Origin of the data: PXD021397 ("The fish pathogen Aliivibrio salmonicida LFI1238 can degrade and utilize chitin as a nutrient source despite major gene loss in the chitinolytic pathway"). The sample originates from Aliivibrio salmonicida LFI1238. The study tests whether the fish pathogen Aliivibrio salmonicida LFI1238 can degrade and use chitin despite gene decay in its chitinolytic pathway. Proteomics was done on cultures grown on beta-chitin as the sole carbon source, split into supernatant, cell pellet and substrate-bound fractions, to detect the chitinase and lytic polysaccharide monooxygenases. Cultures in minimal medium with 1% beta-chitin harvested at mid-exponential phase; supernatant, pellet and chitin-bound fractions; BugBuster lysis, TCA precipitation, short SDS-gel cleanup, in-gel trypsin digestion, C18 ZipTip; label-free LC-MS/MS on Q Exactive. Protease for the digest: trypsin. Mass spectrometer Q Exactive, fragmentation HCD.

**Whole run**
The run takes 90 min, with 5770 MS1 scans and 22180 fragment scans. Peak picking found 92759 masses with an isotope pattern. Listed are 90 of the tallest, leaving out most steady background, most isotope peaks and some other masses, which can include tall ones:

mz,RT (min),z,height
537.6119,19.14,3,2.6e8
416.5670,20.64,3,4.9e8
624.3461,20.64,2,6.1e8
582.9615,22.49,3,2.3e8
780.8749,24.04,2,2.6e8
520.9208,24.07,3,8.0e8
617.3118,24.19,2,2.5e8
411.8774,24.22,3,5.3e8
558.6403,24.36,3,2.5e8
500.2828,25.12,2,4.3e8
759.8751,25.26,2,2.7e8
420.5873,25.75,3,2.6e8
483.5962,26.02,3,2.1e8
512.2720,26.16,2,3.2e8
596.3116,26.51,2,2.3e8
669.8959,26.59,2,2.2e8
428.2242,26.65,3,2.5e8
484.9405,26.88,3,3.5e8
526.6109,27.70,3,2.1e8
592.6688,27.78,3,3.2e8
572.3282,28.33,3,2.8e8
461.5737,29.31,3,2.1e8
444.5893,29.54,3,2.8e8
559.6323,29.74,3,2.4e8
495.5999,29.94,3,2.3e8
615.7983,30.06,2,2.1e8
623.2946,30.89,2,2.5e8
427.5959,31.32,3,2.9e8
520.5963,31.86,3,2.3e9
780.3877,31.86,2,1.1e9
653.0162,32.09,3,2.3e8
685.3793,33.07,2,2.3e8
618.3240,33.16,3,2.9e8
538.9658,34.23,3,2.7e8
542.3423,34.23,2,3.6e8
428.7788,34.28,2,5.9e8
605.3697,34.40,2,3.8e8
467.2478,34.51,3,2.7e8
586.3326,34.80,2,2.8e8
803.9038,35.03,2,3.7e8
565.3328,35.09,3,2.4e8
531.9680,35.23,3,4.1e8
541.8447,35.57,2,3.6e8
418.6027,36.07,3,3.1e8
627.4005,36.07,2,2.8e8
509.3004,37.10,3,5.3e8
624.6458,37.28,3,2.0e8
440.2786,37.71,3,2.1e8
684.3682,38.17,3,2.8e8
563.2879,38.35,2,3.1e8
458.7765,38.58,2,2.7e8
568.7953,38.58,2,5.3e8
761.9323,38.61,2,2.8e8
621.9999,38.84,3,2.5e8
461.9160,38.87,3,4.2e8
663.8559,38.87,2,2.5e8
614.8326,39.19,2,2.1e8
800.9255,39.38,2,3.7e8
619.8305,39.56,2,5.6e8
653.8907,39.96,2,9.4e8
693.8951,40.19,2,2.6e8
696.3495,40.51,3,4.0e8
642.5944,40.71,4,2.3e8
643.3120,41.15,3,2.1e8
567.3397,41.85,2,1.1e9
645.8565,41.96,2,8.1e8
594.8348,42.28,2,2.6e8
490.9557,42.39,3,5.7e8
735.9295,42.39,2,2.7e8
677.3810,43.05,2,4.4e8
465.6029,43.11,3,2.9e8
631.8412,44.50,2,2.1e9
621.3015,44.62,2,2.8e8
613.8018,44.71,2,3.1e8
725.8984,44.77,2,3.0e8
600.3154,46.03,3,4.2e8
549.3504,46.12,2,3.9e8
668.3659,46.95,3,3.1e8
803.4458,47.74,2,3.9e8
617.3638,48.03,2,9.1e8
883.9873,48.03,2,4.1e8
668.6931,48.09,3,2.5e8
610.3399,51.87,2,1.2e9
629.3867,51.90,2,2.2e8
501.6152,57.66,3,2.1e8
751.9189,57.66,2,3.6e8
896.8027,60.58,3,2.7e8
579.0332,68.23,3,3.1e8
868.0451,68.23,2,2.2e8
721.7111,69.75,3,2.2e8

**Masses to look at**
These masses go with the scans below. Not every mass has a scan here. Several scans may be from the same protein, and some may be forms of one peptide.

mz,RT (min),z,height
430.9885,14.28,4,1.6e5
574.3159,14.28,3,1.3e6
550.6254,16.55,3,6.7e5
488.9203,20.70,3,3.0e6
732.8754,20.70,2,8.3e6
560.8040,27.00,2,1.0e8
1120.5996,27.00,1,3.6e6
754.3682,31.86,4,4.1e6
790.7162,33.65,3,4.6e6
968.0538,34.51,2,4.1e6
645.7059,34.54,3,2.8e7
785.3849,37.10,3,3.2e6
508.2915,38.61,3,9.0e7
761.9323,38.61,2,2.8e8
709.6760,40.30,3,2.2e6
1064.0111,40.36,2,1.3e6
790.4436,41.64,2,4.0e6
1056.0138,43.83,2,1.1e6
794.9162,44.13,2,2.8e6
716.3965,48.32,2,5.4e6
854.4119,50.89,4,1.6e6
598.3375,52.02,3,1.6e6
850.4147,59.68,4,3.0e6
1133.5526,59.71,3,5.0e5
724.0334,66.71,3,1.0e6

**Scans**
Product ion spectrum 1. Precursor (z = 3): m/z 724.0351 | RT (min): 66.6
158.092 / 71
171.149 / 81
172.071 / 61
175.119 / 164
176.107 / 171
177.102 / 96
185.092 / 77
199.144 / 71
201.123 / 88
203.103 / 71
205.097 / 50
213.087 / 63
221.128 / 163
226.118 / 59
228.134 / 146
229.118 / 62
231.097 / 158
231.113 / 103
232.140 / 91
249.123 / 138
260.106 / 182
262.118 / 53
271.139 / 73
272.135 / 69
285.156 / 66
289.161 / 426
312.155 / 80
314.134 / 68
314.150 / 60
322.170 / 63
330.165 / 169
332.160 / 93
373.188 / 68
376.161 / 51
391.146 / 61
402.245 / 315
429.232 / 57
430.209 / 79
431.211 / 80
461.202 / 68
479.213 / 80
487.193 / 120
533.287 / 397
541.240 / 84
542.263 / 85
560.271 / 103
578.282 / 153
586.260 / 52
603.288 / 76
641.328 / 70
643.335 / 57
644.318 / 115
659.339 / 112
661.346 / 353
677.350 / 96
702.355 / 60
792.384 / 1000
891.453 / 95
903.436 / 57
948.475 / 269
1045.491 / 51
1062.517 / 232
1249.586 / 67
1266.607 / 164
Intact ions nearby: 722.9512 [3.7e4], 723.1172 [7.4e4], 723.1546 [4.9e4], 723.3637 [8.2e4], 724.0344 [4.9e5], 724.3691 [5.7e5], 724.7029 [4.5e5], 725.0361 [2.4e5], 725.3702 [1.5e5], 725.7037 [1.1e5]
Best match: FTTEVVVQGFNGVMQMLGGR [99%]
From: Single-stranded DNA-binding protein (ssb, B6EM65)
Identified fragments:
175.119  y1
232.140  y2
289.161  y3
402.245  y4
533.287  y5
661.346  y6
792.384  y7
891.453  y8
948.475  y9
1062.517  y10
1266.607  y12
641.328  y18(3+)
249.123  b2
479.213  b4
578.282  b5
677.350  b6
158.092  y1-NH3
272.135  y3-NH3
644.318  y6-NH3
1045.491  y10-NH3
1249.586  y12-NH3
231.113  b2-H2O
332.160  b3-H2O
461.202  b4-H2O
560.271  b5-H2O
659.339  b6-H2O
221.128  a2
171.149  int. VV-CO
172.071  int. NG
177.102  int. GF-CO
185.092  int. TT-H2O
199.144  int. VV
201.123  int. EV-CO
203.103  int. TT
205.097  int. GF
213.087  int. TE-H2O
228.134  int. VQ
229.118  int. EV
231.097  int. TE
260.106  int. MQ
262.118  int. FN
271.139  int. NGV
285.156  int. VQG
312.155  int. TEV-H2O
330.165  int. TEV
373.188  int. QML
376.161  int. GFNG
391.146  int. MQM
429.232  int. TEVV
430.209  int. QMLG
431.211  int. TTEV

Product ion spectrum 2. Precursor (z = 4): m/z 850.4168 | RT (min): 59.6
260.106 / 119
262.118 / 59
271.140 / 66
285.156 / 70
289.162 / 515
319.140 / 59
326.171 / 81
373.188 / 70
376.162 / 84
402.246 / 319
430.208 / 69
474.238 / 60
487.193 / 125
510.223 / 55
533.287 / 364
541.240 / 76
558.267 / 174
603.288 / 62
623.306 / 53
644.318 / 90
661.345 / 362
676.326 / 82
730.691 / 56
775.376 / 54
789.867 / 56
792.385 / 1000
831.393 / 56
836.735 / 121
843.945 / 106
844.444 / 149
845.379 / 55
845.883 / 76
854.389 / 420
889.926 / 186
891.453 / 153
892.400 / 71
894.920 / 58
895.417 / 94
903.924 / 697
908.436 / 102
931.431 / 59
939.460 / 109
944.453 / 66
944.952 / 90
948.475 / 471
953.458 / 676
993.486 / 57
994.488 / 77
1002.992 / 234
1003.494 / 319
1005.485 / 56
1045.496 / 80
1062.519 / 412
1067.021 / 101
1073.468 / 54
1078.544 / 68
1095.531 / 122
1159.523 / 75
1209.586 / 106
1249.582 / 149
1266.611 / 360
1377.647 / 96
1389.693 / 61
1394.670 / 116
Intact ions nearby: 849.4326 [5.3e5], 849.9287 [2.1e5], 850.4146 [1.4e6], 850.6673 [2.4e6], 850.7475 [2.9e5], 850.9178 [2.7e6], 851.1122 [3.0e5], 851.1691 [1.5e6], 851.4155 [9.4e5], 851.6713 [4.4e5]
Against scan 1, the neutral mass is about 1228.55 Da heavier. Recurring here: scan 1's y4, y5, y6, y7, y8, y9, y10 and y12.
Best match: KWQDQSGQDRFTTEVVVQGFNGVMQMLGGR [99%]
From: Single-stranded DNA-binding protein (ssb, B6EM65)
Identified fragments:
289.162  y3
402.246  y4
533.287  y5
661.345  y6
792.385  y7
891.453  y8
948.475  y9
1062.519  y10
1209.586  y11
1266.611  y12
1394.670  y13
558.267  b4
1073.468  b9
789.867  b13(2+)
854.389  b14(2+)
903.924  b15(2+)
953.458  b16(2+)
1002.992  b17(2+)
1067.021  b18(2+)
1095.531  b19(2+)
730.691  b19(3+)
836.735  b22(3+)
644.318  y6-NH3
1045.496  y10-NH3
1249.582  y12-NH3
1377.647  y13-NH3
1003.494  y19-NH3(2+)
541.240  b4-NH3
845.379  b14-H2O(2+)
845.883  b14-NH3(2+)
894.920  b15-H2O(2+)
895.417  b15-NH3(2+)
944.453  b16-H2O(2+)
944.952  b16-NH3(2+)
994.488  b17-NH3(2+)
260.106  int. MQ
262.118  int. FN
271.140  int. NGV
285.156  int. VQG
319.140  int. GFN
373.188  int. QML
376.162  int. GFNG
430.208  int. QMLG
Probably mixed in: AM(+15.99)AALLSGETPLLSTGLGEVLEM(+15.99)SK, 3+, precursor 850.77. Ions: b5 474.238, y4 510.223, y5 623.306, y8 908.436, y10 1078.544

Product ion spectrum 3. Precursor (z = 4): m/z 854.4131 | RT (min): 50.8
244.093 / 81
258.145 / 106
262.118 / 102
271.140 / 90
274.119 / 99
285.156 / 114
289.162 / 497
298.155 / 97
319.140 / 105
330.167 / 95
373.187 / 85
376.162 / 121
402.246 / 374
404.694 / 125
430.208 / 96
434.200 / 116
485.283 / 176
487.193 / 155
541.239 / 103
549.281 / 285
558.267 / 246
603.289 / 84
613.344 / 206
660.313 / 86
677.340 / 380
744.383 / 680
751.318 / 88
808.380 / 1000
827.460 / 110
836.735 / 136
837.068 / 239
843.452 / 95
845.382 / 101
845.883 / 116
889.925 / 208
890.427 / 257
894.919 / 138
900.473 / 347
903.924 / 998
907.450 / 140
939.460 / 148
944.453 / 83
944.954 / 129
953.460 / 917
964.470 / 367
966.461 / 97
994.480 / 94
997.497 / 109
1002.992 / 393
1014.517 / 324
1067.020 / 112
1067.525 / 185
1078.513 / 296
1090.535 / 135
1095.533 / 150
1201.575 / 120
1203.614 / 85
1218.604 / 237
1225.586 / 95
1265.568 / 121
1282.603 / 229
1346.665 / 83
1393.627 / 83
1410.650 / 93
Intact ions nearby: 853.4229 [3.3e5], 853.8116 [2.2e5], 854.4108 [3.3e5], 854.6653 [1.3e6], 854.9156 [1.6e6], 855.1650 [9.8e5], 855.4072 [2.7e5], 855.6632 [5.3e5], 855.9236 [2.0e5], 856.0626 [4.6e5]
Relative to scan 2, the neutral mass is about 15.99 Da heavier. Recurring here: scan 2's b15(2+), b16(2+), b17(2+), b18(2+), b19(2+), b22(3+), y3 and y4. Moved by the same mass: that scan's y5 to 549.281, y6 to 677.340, y7 to 808.380, y8 to 907.450, y9 to 964.470.
Best match: KWQDQSGQDRFTTEVVVQGFNGVMQM(+15.99)LGGR [90%]
From: Single-stranded DNA-binding protein (ssb, B6EM65)
Identified fragments:
289.162  y3
402.246  y4
549.281  y5
677.340  y6
808.380  y7
404.694  y7(2+)
907.450  y8
964.470  y9
1078.513  y10
1225.586  y11
1282.603  y12
1410.650  y13
558.267  b4
903.924  b15(2+)
953.460  b16(2+)
1002.992  b17(2+)
1067.020  b18(2+)
1095.533  b19(2+)
836.735  b22(3+)
485.283  y5-CH4SO
613.344  y6-CH4SO
660.313  y6-NH3
744.383  y7-CH4SO
843.452  y8-CH4SO
890.427  y8-NH3
900.473  y9-CH4SO
1014.517  y10-CH4SO
1218.604  y12-CH4SO
1265.568  y12-NH3
1346.665  y13-CH4SO
1393.627  y13-NH3
298.155  b2-NH3
541.239  b4-NH3
845.382  b14-H2O(2+)
845.883  b14-NH3(2+)
894.919  b15-H2O(2+)
944.453  b16-H2O(2+)
944.954  b16-NH3(2+)
994.480  b17-NH3(2+)
244.093  int. QD
262.118  int. FN
271.140  int. NGV
285.156  int. VQG
319.140  int. GFN
330.167  int. TEV
376.162  int. GFNG
837.068  b22(3+)+i
1067.525  b18(2+)+i

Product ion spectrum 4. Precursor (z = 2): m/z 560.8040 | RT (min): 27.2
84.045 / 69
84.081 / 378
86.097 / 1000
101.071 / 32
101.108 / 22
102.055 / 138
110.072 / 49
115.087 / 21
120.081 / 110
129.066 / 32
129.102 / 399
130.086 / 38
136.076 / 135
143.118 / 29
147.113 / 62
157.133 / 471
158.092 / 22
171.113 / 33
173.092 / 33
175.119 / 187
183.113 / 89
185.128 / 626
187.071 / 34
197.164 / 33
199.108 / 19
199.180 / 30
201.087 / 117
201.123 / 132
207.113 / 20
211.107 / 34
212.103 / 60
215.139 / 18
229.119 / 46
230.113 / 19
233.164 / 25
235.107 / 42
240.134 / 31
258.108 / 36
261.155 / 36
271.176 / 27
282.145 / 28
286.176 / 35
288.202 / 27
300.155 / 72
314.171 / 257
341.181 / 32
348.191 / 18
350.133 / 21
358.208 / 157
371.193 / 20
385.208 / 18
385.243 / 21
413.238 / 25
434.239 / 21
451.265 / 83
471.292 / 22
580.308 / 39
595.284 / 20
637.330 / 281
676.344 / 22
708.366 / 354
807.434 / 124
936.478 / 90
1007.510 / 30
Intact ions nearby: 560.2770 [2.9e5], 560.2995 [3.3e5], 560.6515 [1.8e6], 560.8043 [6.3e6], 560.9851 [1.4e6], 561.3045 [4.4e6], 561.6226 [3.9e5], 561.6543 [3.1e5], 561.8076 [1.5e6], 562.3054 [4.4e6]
Best match: LAEVAGEYLR [99%]
From: Single-stranded DNA-binding protein (ssb, B6EM65)
Identified fragments:
175.119  y1
288.202  y2
451.265  y3
580.308  y4
637.330  y5
708.366  y6
807.434  y7
936.478  y8
1007.510  y9
185.128  b2
314.171  b3
413.238  b4
158.092  y1-NH3
271.176  y2-NH3
434.239  y3-NH3
157.133  a2
286.176  a3
385.243  a4
101.071  int. AG-CO
129.066  int. AG
143.118  int. VA-CO
171.113  int. VA
173.092  int. AE-CO
187.071  int. GE
201.087  int. AE
201.123  int. EV-CO
211.107  int. EV-H2O
229.119  int. EV
258.108  int. AGE
282.145  int. AEV-H2O
300.155  int. AEV
350.133  int. GEY
371.193  int. AEVA
84.045  imm E-H2O
86.097  imm L/I
102.055  imm E
136.076  imm Y

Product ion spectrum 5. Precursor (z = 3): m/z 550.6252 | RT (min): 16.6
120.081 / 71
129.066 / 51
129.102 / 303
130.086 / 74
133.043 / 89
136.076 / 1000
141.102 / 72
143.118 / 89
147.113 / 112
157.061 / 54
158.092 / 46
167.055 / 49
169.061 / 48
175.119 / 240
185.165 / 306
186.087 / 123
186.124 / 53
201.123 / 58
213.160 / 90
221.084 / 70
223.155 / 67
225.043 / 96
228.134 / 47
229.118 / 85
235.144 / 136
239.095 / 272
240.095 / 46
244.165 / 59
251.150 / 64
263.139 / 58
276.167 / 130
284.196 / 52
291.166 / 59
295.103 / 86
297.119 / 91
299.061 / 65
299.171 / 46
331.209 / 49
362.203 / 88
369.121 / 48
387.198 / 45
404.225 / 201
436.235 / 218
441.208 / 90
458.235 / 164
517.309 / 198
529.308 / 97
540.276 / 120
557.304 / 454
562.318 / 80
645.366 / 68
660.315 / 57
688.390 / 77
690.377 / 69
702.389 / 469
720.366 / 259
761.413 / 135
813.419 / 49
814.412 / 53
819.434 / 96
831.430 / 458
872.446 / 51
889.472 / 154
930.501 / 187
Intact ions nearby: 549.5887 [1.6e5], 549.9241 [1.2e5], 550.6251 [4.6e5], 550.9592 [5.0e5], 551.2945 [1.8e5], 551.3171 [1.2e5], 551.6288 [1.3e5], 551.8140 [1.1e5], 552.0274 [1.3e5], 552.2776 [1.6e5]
Best match: (+57.02)-KGSQVYVEGQLQTR [55%]; alternatively K(+57.02)GSQVYVEGQLQTR [10%]
The peaks do not settle the modification site.
From: Single-stranded DNA-binding protein (ssb, B6EM65), if the peptide is right
Identified fragments (top candidate):
175.119  y1
276.167  y2
404.225  y3
517.309  y4
645.366  y5
702.389  y6
831.430  y7
930.501  y8
186.124  b1
458.235  b4
557.304  b5
720.366  b6
819.434  b7
158.092  y1-NH3
387.198  y3-NH3
813.419  y7-H2O
814.412  y7-NH3
441.208  b4-NH3
540.276  b5-NH3
529.308  a5
186.087  int. GQ
201.123  int. VE-CO
228.134  int. QV
229.118  int. VE
235.144  int. VY-CO
263.139  int. VY
299.171  int. GQL
136.076  imm Y

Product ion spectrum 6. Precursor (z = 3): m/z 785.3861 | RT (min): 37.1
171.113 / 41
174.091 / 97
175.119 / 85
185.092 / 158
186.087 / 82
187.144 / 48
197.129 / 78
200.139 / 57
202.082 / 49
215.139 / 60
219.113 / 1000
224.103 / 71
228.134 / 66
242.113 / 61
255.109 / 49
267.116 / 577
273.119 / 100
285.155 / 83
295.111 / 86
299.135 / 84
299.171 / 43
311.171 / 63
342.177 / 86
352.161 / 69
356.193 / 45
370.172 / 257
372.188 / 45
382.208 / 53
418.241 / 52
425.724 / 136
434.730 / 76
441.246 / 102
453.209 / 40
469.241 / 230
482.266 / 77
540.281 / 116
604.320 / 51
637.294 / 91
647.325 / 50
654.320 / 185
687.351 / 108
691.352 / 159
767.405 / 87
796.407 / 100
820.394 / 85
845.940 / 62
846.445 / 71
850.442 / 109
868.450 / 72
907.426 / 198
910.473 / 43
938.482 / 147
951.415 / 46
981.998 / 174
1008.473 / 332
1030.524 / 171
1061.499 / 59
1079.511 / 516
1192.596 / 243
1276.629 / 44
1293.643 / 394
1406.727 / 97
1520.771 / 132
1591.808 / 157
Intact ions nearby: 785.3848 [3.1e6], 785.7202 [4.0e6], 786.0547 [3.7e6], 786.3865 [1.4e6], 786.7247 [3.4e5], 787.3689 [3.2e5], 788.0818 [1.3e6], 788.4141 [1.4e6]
Best match: YMPSGGAVANITIATSESWRDK [99%]
From: Single-stranded DNA-binding protein (ssb, B6EM65)
Identified fragments:
418.241  y3
604.320  y4
691.352  y5
820.394  y6
907.426  y7
1008.473  y8
1079.511  y9
1192.596  y10
1293.643  y11
647.325  y11(2+)
1406.727  y12
1520.771  y13
1591.808  y14
796.407  y14(2+)
845.940  y15(2+)
938.482  y18(2+)
981.998  y19(2+)
1030.524  y20(2+)
687.351  y20(3+)
295.111  b2
1061.499  b11
267.116  a2
171.113  int. AV
185.092  int. PS
186.087  int. AN
187.144  int. IT-CO
197.129  int. IT-H2O
200.139  int. NI-CO
202.082  int. SGG
215.139  int. IT
224.103  int. PSG-H2O
228.134  int. NI
242.113  int. PSG
273.119  int. SGGA
285.155  int. VAN
299.135  int. PSGG
299.171  int. ANI
356.193  int. AVAN
370.172  int. PSGGA
469.241  int. PSGGAV
846.445  y15(2+)+i

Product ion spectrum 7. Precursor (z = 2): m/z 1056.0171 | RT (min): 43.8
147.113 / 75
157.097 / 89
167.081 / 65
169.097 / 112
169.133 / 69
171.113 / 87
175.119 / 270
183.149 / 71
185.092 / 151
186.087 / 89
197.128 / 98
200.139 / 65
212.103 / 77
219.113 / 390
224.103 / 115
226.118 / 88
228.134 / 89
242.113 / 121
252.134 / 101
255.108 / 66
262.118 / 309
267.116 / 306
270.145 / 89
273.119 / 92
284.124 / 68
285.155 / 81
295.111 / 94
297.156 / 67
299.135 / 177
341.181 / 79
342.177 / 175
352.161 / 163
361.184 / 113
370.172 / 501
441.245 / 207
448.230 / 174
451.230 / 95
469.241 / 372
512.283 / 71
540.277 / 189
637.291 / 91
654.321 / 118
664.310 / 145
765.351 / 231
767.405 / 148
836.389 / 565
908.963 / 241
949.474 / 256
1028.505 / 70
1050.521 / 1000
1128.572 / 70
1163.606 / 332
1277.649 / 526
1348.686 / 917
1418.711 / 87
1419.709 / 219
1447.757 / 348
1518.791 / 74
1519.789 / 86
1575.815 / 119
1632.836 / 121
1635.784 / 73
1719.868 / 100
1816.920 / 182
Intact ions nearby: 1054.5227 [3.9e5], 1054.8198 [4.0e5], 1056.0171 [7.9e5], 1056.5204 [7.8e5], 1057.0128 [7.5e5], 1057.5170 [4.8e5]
Compared with scan 6, the neutral mass is about 243.12 Da lighter. Recurring here: that scan's b2. Shifted by that mass: that scan's y3 to 175.119 (y1 here), y5 to 448.230 (y3 here), y7 to 664.310 (y5 here), y8 to 765.351 (y6 here), y9 to 836.389 (y7 here).
Best match: YMPSGGAVANITIATSESWR [99%]
From: Single-stranded DNA-binding protein (ssb, B6EM65)
Identified fragments:
175.119  y1
448.230  y3
664.310  y5
765.351  y6
836.389  y7
949.474  y8
1050.521  y9
1163.606  y10
1277.649  y11
1348.686  y12
1447.757  y13
1518.791  y14
1575.815  y15
1632.836  y16
1719.868  y17
1816.920  y18
908.963  y18(2+)
295.111  b2
267.116  a2
157.097  int. PS-CO
167.081  int. PS-H2O
171.113  int. AV
185.092  int. PS
186.087  int. AN
200.139  int. NI-CO
224.103  int. PSG-H2O
228.134  int. NI
242.113  int. PSG
273.119  int. SGGA
285.155  int. VAN
299.135  int. PSGG
370.172  int. PSGGA
469.241  int. PSGGAV
1519.789  y14+i

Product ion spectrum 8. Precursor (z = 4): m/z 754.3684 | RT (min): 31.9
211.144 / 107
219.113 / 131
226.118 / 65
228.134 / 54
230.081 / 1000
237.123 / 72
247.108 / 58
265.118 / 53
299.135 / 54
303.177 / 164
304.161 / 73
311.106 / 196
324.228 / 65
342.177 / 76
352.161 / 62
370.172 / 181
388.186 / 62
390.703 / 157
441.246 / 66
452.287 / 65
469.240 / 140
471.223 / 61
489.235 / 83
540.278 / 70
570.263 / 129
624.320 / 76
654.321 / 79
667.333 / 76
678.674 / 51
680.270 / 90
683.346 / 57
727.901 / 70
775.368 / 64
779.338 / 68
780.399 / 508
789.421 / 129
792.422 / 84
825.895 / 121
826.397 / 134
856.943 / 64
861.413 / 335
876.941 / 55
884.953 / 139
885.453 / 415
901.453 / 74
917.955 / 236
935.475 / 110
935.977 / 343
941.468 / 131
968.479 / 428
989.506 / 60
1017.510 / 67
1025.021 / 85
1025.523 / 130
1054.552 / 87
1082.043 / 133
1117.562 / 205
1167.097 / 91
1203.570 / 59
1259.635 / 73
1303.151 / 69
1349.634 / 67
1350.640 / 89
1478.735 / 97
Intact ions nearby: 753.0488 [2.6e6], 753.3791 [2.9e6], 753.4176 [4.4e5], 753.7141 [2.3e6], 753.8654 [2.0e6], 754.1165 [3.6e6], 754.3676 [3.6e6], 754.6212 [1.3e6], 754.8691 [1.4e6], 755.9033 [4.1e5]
Best match: YM(+15.99)PSGGAVANITIATSESWRDKATGEQR with an M+2 precursor [99%]
From: Single-stranded DNA-binding protein (ssb, B6EM65)
Identified fragments:
303.177  y2
789.421  y7
667.333  y11(2+)
775.368  y13(2+)
825.895  y14(2+)
861.413  y15(2+)
917.955  y16(2+)
968.479  y17(2+)
1025.021  y18(2+)
1082.043  y19(2+)
1117.562  y20(2+)
1167.097  y21(2+)
1259.635  y24(2+)
1303.151  y25(2+)
901.453  y26(3+)
311.106  b2
680.270  b7
779.338  b8
247.108  b2-CH4SO
1203.570  b23-NH3(2+)
228.134  int. GAV
299.135  int. PSGG
370.172  int. PSGGA
469.240  int. PSGGAV
826.397  y14(2+)+i
1025.523  y18(2+)+i

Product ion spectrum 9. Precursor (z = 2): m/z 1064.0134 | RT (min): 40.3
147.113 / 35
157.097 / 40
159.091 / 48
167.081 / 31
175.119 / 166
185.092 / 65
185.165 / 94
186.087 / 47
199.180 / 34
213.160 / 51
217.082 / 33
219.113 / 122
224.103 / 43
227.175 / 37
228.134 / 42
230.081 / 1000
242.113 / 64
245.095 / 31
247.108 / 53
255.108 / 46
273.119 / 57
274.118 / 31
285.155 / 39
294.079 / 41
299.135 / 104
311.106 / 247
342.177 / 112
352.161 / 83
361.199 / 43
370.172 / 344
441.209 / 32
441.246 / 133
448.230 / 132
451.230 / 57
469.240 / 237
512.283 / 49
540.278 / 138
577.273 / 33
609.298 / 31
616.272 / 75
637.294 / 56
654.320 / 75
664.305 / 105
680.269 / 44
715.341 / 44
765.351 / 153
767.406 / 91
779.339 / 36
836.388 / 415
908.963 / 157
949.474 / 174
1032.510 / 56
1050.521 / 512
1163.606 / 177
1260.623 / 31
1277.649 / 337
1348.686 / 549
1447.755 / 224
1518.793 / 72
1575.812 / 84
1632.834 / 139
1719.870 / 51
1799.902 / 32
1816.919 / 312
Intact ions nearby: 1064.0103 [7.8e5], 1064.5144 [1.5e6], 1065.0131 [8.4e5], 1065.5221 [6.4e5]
Against scan 7, this peptide measures about 15.99 Da heavier. The peaks in common include that scan's y12, y13, y14, y15, y16, y17, y18 and y18(2+). Shifted by that mass: scan 7's b2 to 311.106.
Best match: YM(+15.99)PSGGAVANITIATSESWR [99%]
From: Single-stranded DNA-binding protein (ssb, B6EM65)
Identified fragments:
175.119  y1
361.199  y2
448.230  y3
577.273  y4
664.305  y5
765.351  y6
836.388  y7
949.474  y8
1050.521  y9
1163.606  y10
1277.649  y11
1348.686  y12
1447.755  y13
1518.793  y14
1575.812  y15
1632.834  y16
1719.870  y17
1816.919  y18
908.963  y18(2+)
311.106  b2
680.269  b7
779.339  b8
1032.510  y9-H2O
1260.623  y11-NH3
1799.902  y18-NH3
247.108  b2-CH4SO
616.272  b7-CH4SO
715.341  b8-CH4SO
157.097  int. PS-CO
167.081  int. PS-H2O
185.092  int. PS
186.087  int. AN
217.082  int. SE
224.103  int. PSG-H2O
228.134  int. NI
242.113  int. PSG
245.095  int. M(+15.99)P
273.119  int. SGGA
274.118  int. SW
285.155  int. VAN
299.135  int. PSGG
370.172  int. PSGGA
469.240  int. PSGGAV
159.091  imm W

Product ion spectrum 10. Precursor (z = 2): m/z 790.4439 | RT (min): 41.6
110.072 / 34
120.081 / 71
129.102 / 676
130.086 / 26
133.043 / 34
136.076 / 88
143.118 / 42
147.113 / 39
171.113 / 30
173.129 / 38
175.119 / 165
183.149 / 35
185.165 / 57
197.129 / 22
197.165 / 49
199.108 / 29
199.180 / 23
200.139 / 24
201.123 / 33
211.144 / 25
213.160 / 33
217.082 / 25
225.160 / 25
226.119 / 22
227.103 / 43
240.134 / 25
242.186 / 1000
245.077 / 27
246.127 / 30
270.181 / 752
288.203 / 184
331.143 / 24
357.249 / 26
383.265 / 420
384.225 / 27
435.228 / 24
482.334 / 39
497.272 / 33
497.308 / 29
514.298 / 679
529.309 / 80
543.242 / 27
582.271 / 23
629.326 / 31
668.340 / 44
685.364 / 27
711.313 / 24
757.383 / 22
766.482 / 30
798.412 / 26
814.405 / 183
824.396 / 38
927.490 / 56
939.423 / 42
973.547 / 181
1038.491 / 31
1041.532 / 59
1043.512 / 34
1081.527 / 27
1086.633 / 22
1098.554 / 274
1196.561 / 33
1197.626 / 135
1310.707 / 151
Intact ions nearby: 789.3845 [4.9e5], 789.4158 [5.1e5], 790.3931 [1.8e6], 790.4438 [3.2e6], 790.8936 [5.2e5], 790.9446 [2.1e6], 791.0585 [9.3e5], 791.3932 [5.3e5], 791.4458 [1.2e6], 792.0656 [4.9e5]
Best match: (+57.02)-VILVGNLGQDPEIR [70%]
From: Single-stranded DNA-binding protein (ssb, B6EM65), if the peptide is right
Identified fragments:
175.119  y1
288.203  y2
514.298  y4
629.326  y5
757.383  y6
814.405  y7
927.490  y8
1041.532  y9
1098.554  y10
1197.626  y11
1310.707  y12
270.181  b2
383.265  b3
482.334  b4
766.482  b7
497.272  y4-NH3
1081.527  y10-NH3
129.102  a1
242.186  a2
143.118  int. LG-CO
171.113  int. LG
185.165  int. LV-CO
199.108  int. PE-CO
213.160  int. LV
227.103  int. PE
384.225  int. LVGN

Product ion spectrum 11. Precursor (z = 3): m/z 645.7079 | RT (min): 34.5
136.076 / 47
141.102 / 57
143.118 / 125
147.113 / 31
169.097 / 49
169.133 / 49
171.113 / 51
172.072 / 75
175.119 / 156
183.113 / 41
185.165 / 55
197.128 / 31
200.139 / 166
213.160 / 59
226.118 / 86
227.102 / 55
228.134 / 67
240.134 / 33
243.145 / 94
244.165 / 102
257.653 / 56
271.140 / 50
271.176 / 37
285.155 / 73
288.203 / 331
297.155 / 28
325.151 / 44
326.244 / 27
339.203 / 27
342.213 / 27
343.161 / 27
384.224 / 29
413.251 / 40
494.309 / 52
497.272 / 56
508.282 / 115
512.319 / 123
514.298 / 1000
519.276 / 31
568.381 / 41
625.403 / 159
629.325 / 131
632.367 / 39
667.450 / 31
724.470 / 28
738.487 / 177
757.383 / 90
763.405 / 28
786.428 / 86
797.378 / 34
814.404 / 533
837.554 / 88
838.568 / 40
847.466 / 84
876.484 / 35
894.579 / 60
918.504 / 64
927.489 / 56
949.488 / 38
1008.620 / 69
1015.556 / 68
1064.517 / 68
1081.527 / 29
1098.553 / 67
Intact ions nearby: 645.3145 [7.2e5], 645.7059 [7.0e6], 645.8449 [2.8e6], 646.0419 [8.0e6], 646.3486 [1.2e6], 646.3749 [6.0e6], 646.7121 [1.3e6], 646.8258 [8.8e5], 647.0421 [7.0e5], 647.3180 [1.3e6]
Best match: GINKVILVGNLGQDPEIR [99%]
From: Single-stranded DNA-binding protein (ssb, B6EM65)
Identified fragments:
175.119  y1
288.203  y2
514.298  y4
257.653  y4(2+)
629.325  y5
757.383  y6
814.404  y7
927.489  y8
1098.553  y10
171.113  b2
285.155  b3
413.251  b4
512.319  b5
625.403  b6
738.487  b7
837.554  b8
894.579  b9
1008.620  b10
271.176  y2-NH3
497.272  y4-NH3
797.378  y7-NH3
1081.527  y10-NH3
494.309  b5-H2O
143.118  a2
172.072  int. GN
185.165  int. VI-CO
200.139  int. IN-CO
213.160  int. VI
227.102  int. PE
228.134  int. IN
243.145  int. NK
271.140  int. VGN
326.244  int. VIL
342.213  int. NKV
384.224  int. LVGN

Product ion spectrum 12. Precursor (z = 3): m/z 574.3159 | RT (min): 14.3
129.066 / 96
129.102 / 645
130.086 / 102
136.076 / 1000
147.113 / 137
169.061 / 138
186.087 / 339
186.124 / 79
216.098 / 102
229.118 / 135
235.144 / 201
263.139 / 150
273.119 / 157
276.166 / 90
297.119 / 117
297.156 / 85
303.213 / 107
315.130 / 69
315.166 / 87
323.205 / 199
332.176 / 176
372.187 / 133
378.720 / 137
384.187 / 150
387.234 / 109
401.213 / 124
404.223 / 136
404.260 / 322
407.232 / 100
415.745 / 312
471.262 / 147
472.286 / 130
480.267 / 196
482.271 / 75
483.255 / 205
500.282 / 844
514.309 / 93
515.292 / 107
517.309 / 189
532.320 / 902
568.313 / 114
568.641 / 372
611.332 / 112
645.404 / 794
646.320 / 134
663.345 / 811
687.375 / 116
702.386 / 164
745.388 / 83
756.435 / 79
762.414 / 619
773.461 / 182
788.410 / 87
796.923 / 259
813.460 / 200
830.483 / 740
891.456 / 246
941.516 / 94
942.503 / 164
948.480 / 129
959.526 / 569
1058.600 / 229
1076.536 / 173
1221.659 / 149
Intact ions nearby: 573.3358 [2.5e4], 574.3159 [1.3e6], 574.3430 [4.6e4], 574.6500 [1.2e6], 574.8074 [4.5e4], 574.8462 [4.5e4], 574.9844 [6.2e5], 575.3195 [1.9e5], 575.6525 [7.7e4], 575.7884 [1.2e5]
Best match: KGSQVYVEGQLQTRK [99%]
From: Single-stranded DNA-binding protein (ssb, B6EM65)
Identified fragments:
147.113  y1
303.213  y2
404.260  y3
532.320  y4
645.404  y5
323.205  y5(2+)
773.461  y6
387.234  y6(2+)
830.483  y7
415.745  y7(2+)
959.526  y8
480.267  y8(2+)
1058.600  y9
1221.659  y10
611.332  y10(2+)
796.923  y14(2+)
186.124  b2
401.213  b4
500.282  b5
663.345  b6
332.176  b6(2+)
762.414  b7
891.456  b8
948.480  b9
1076.536  b10
129.102  y1-H2O
130.086  y1-NH3
514.309  y4-H2O
515.292  y4-NH3
756.435  y6-NH3
378.720  y6-NH3(2+)
813.460  y7-NH3
407.232  y7-NH3(2+)
941.516  y8-H2O
942.503  y8-NH3
471.262  y8-H2O(2+)
788.410  y14-NH3(2+)
384.187  b4-NH3
482.271  b5-H2O
483.255  b5-NH3
646.320  b6-NH3
745.388  b7-NH3
472.286  a5
568.313  prec-H2O(3+)
568.641  prec-NH3(3+)
186.087  int. GQ
216.098  int. SQ
229.118  int. VE
235.144  int. VY-CO
263.139  int. VY
273.119  int. GSQ
297.119  int. EGQ-H2O
297.156  int. SQV-H2O
315.130  int. EGQ
315.166  int. SQV
372.187  int. GSQV
136.076  imm Y

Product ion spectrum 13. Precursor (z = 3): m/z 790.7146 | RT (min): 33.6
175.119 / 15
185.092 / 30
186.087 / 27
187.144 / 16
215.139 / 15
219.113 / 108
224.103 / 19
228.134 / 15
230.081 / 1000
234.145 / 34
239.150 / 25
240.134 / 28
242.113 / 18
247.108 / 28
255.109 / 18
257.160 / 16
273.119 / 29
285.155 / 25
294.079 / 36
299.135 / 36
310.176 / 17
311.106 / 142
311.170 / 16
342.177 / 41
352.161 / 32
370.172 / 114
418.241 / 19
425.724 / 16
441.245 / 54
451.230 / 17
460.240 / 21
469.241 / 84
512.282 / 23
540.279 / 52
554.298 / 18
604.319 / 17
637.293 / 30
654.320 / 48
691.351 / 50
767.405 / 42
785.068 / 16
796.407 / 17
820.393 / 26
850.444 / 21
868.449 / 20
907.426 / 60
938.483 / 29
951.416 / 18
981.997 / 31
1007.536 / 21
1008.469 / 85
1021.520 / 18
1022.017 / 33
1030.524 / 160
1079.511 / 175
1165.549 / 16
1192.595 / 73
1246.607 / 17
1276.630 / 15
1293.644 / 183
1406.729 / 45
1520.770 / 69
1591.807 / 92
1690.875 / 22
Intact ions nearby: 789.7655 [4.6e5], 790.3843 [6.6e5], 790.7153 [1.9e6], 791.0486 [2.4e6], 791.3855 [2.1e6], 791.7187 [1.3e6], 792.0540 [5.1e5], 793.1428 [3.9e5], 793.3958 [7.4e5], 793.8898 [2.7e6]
Compared with scan 6, this peptide measures about 15.99 Da heavier. The peaks in common include scan 6's y11, y12, y13, y14, y14(2+), y18(2+), y19(2+) and y20(2+). Moved by the same mass: scan 6's b2 to 311.106.
Best match: YM(+15.99)PSGGAVANITIATSESWRDK [90%]
From: Single-stranded DNA-binding protein (ssb, B6EM65)
Identified fragments:
418.241  y3
604.319  y4
691.351  y5
820.393  y6
907.426  y7
1008.469  y8
1079.511  y9
1192.595  y10
1293.644  y11
1406.729  y12
1520.770  y13
1591.807  y14
796.407  y14(2+)
1690.875  y15
938.483  y18(2+)
981.997  y19(2+)
1030.524  y20(2+)
311.106  b2
1021.520  y20-H2O(2+)
1022.017  y20-NH3(2+)
247.108  b2-CH4SO
186.087  int. GGA
224.103  int. PSG-H2O
228.134  int. GAV
242.113  int. PSG
273.119  int. SGGA
285.155  int. VAN
299.135  int. PSGG
370.172  int. PSGGA
469.241  int. PSGGAV

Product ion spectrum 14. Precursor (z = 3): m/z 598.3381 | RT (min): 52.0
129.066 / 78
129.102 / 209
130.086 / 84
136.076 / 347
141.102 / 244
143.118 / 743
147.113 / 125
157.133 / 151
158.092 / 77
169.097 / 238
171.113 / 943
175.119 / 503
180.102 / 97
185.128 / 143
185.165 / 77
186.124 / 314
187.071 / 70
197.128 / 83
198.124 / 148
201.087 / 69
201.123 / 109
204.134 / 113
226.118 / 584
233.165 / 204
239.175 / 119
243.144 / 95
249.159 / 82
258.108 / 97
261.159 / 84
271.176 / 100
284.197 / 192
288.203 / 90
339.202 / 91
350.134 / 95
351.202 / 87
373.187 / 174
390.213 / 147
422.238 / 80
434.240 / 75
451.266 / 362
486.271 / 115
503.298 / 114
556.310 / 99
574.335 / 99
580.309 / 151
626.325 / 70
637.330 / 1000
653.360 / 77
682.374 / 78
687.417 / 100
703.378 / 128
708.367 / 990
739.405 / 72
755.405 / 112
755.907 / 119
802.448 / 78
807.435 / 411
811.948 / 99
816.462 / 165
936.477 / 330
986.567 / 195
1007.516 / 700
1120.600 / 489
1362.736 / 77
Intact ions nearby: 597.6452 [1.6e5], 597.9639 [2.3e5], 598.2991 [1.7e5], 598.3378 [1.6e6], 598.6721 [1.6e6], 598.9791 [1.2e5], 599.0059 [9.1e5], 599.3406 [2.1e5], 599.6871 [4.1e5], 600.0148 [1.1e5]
Compared with scan 4, this peptide measures about 672.40 Da heavier. The peaks in common include scan 4's y2, y3, y4, y5, y6, y7, y8 and y9. Moved by the same mass: that scan's b3 to 986.567 (b9 here).
Best match: VALFGK(+57.02)LAEVAGEYLR [90%]
From: Single-stranded DNA-binding protein (ssb, B6EM65)
Identified fragments:
175.119  y1
288.203  y2
451.266  y3
580.309  y4
637.330  y5
708.367  y6
807.435  y7
936.477  y8
1007.516  y9
1120.600  y10
653.360  y11(2+)
1362.736  y12
755.405  y13(2+)
811.948  y14(2+)
171.113  b2
284.197  b3
986.567  b9
158.092  y1-NH3
271.176  y2-NH3
434.240  y3-NH3
143.118  a2
129.066  int. AG
157.133  int. AL-CO
185.128  int. AL
187.071  int. GE
201.087  int. AE
233.165  int. LF-CO
243.144  int. GK(+57.02)
258.108  int. AGE
261.159  int. LF
350.134  int. GEY
390.213  int. FGK(+57.02)
503.298  int. LFGK(+57.02)
136.076  imm Y
755.907  y13(2+)+i

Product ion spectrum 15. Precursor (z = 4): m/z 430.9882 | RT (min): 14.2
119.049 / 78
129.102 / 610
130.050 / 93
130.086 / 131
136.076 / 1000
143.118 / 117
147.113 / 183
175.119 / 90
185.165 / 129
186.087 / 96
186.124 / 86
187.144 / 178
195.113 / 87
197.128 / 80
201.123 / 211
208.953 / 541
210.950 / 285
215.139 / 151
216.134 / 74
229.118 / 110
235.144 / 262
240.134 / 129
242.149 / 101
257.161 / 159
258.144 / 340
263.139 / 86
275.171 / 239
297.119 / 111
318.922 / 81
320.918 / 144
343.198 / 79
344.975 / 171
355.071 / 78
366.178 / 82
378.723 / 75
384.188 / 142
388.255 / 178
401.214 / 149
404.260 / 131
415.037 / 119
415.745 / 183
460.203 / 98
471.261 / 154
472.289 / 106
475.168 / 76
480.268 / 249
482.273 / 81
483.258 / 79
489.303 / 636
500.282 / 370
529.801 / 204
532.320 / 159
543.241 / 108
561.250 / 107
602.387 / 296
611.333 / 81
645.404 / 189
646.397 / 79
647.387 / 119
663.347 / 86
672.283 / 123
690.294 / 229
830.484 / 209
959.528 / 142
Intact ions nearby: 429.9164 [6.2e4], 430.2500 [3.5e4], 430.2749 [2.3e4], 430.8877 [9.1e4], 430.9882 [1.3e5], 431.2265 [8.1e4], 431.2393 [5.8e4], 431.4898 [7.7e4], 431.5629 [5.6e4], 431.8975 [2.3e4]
The same neutral mass as scan 12, at another charge and at about the same time. Shared peaks include that scan's y3, y4, y5, y7, y7(2+), y8, y8(2+) and y10(2+).
Best match: KGSQVYVEGQLQTRK [99%]
From: Single-stranded DNA-binding protein (ssb, B6EM65)
Identified fragments:
147.113  y1
404.260  y3
532.320  y4
645.404  y5
830.484  y7
415.745  y7(2+)
959.528  y8
480.268  y8(2+)
529.801  y9(2+)
611.333  y10(2+)
186.124  b2
401.214  b4
500.282  b5
663.347  b6
129.102  y1-H2O
130.086  y1-NH3
378.723  y6-NH3(2+)
471.261  y8-H2O(2+)
384.188  b4-NH3
482.273  b5-H2O
483.258  b5-NH3
472.289  a5
343.198  int. LQT
136.076  imm Y

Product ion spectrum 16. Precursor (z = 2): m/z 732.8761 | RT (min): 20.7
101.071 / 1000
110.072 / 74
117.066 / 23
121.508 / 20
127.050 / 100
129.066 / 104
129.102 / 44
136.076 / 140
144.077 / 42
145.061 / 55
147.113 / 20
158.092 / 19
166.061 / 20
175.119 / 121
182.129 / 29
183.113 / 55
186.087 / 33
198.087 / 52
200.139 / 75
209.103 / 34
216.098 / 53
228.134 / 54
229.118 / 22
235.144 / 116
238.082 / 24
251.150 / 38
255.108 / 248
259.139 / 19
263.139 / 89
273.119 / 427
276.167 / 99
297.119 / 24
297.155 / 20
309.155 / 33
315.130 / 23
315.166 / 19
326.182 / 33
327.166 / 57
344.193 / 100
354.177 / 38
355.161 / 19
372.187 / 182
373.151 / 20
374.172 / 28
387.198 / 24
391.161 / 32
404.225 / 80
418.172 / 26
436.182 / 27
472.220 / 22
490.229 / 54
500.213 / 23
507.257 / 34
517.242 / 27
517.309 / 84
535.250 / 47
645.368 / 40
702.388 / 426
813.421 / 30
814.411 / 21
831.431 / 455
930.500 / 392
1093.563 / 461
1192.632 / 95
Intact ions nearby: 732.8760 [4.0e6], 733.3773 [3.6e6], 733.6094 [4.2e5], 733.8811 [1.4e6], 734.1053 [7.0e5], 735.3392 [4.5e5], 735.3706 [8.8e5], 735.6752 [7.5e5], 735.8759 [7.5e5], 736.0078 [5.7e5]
Best match: GSQVYVEGQLQTR [99%]
From: Single-stranded DNA-binding protein (ssb, B6EM65)
Identified fragments:
175.119  y1
276.167  y2
404.225  y3
517.309  y4
645.368  y5
702.388  y6
831.431  y7
930.500  y8
1093.563  y9
1192.632  y10
145.061  b2
273.119  b3
372.187  b4
535.250  b5
158.092  y1-NH3
259.139  y2-NH3
387.198  y3-NH3
813.421  y7-H2O
814.411  y7-NH3
127.050  b2-H2O
255.108  b3-H2O
354.177  b4-H2O
355.161  b4-NH3
517.242  b5-H2O
117.066  a2
344.193  a4
507.257  a5
186.087  int. GQ
198.087  int. SQ-H2O
200.139  int. QV-CO
216.098  int. SQ
228.134  int. QV
229.118  int. VE
235.144  int. VY-CO
263.139  int. VY
297.119  int. EGQ-H2O
297.155  int. SQV-H2O
315.130  int. EGQ
315.166  int. SQV
101.071  imm Q
136.076  imm Y

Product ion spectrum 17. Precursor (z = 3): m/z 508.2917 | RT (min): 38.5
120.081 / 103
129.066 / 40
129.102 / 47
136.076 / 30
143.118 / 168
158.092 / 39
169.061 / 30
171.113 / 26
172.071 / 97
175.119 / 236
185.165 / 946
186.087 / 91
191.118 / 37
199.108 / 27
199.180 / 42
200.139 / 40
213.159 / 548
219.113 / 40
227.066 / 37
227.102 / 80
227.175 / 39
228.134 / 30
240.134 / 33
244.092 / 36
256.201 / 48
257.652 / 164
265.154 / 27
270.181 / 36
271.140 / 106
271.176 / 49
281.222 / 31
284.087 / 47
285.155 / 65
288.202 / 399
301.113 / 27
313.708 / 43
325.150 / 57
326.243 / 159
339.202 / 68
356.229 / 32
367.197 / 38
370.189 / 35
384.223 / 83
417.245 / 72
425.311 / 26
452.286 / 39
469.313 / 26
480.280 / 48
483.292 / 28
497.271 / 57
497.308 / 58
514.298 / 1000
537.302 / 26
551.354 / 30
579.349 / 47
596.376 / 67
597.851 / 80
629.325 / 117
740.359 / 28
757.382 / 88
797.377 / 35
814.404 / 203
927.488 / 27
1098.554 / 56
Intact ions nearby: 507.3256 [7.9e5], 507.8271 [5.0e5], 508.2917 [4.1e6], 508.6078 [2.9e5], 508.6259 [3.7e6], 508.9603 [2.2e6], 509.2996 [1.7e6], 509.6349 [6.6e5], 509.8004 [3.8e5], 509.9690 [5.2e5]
Compared with scan 11, the neutral mass is about 412.25 Da lighter. Recurring here: scan 11's y2, y4, y4(2+), y5, y6, y7, y8 and y10. Moved by the same mass: that scan's b6 to 213.159 (b2 here), b7 to 326.243 (b3 here), b8 to 425.311 (b4 here), b10 to 596.376 (b6 here).
Best match: VILVGNLGQDPEIR [99%]
From: Single-stranded DNA-binding protein (ssb, B6EM65)
Identified fragments:
175.119  y1
288.202  y2
417.245  y3
514.298  y4
257.652  y4(2+)
629.325  y5
757.382  y6
814.404  y7
927.488  y8
1098.554  y10
213.159  b2
326.243  b3
425.311  b4
596.376  b6
158.092  y1-NH3
271.176  y2-NH3
497.271  y4-NH3
740.359  y6-NH3
370.189  y6-H2O(2+)
797.377  y7-NH3
579.349  b6-NH3
185.165  a2
143.118  int. LG-CO
171.113  int. LG
172.071  int. GN
186.087  int. GQ
199.108  int. PE-CO
199.180  int. IL-CO
200.139  int. NL-CO
227.102  int. PE
227.175  int. IL
228.134  int. NL
244.092  int. QD
270.181  int. LVG
271.140  int. VGN
285.155  int. GNL
301.113  int. GQD
384.223  int. LVGN

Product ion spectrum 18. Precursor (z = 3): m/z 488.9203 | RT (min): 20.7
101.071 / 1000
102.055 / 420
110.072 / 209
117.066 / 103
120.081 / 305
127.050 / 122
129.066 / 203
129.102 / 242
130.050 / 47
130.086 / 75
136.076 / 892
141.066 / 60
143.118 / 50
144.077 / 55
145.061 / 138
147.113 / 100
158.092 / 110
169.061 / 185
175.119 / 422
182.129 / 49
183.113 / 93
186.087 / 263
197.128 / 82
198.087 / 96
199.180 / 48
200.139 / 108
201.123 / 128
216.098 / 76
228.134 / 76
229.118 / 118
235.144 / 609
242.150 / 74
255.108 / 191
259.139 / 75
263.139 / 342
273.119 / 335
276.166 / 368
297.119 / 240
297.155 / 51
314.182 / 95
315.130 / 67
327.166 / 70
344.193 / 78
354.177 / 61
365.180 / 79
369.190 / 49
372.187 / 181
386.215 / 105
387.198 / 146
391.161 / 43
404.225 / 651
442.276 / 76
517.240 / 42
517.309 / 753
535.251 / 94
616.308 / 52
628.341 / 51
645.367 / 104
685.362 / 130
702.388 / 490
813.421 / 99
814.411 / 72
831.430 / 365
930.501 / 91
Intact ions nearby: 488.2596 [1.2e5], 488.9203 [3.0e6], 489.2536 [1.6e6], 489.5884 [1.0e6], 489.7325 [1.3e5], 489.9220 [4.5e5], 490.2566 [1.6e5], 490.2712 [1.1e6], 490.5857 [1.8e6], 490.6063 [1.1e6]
The same neutral mass as scan 16, at another charge and at about the same time. Shared peaks include that scan's y1, y2, y3, y4, y5, y6, y7 and y8.
Best match: GSQVYVEGQLQTR [99%]
From: Single-stranded DNA-binding protein (ssb, B6EM65)
Identified fragments:
175.119  y1
276.166  y2
404.225  y3
517.309  y4
645.367  y5
702.388  y6
831.430  y7
930.501  y8
145.061  b2
273.119  b3
372.187  b4
535.251  b5
158.092  y1-NH3
259.139  y2-NH3
386.215  y3-H2O
387.198  y3-NH3
628.341  y5-NH3
314.182  y5-H2O(2+)
685.362  y6-NH3
813.421  y7-H2O
814.411  y7-NH3
127.050  b2-H2O
255.108  b3-H2O
354.177  b4-H2O
517.240  b5-H2O
616.308  b6-H2O
117.066  a2
344.193  a4
186.087  int. GQ
198.087  int. SQ-H2O
200.139  int. QV-CO
201.123  int. VE-CO
216.098  int. SQ
228.134  int. QV
229.118  int. VE
235.144  int. VY-CO
242.150  int. QL
263.139  int. VY
297.119  int. EGQ-H2O
315.130  int. EGQ
101.071  imm Q
102.055  imm E
136.076  imm Y

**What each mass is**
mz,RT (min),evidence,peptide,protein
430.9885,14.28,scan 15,KGSQVYVEGQLQTRK,ssb
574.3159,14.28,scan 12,KGSQVYVEGQLQTRK,ssb
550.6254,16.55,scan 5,(+57.02)-KGSQVYVEGQLQTR (uncertain),"ssb, if the peptide is right"
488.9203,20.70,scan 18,GSQVYVEGQLQTR,ssb
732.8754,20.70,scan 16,GSQVYVEGQLQTR,ssb
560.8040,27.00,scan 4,LAEVAGEYLR,ssb
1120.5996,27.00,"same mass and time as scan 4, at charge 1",LAEVAGEYLR,ssb
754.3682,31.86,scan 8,YM(+15.99)PSGGAVANITIATSESWRDKATGEQR with an M+2 precursor,ssb
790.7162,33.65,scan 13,YM(+15.99)PSGGAVANITIATSESWRDK,ssb
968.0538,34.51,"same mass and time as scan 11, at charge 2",GINKVILVGNLGQDPEIR,ssb
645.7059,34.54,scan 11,GINKVILVGNLGQDPEIR,ssb
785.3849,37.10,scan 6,YMPSGGAVANITIATSESWRDK,ssb
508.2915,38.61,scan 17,VILVGNLGQDPEIR,ssb
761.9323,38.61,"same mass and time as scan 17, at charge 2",VILVGNLGQDPEIR,ssb
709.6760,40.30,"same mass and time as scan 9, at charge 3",YM(+15.99)PSGGAVANITIATSESWR,ssb
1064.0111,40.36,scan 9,YM(+15.99)PSGGAVANITIATSESWR,ssb
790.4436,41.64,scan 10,(+57.02)-VILVGNLGQDPEIR (uncertain),"ssb, if the peptide is right"
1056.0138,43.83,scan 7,YMPSGGAVANITIATSESWR,ssb
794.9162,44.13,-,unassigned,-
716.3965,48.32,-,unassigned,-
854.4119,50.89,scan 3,KWQDQSGQDRFTTEVVVQGFNGVMQM(+15.99)LGGR,ssb
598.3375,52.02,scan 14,VALFGK(+57.02)LAEVAGEYLR,ssb
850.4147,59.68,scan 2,KWQDQSGQDRFTTEVVVQGFNGVMQMLGGR,ssb
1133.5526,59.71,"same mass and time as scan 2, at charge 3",KWQDQSGQDRFTTEVVVQGFNGVMQMLGGR,ssb
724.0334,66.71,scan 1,FTTEVVVQGFNGVMQMLGGR,ssb

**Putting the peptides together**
- Scans 1, 2, 3, 4, 6, 7, 8, 9, 11, 12, 13, 14, 15, 16, 17 and 18: 11 peptides of Single-stranded DNA-binding protein (ssb, B6EM65). These scans cover residues 5-50 and 58-117 of its 183 residues. Scans 5 and 10 may belong here too.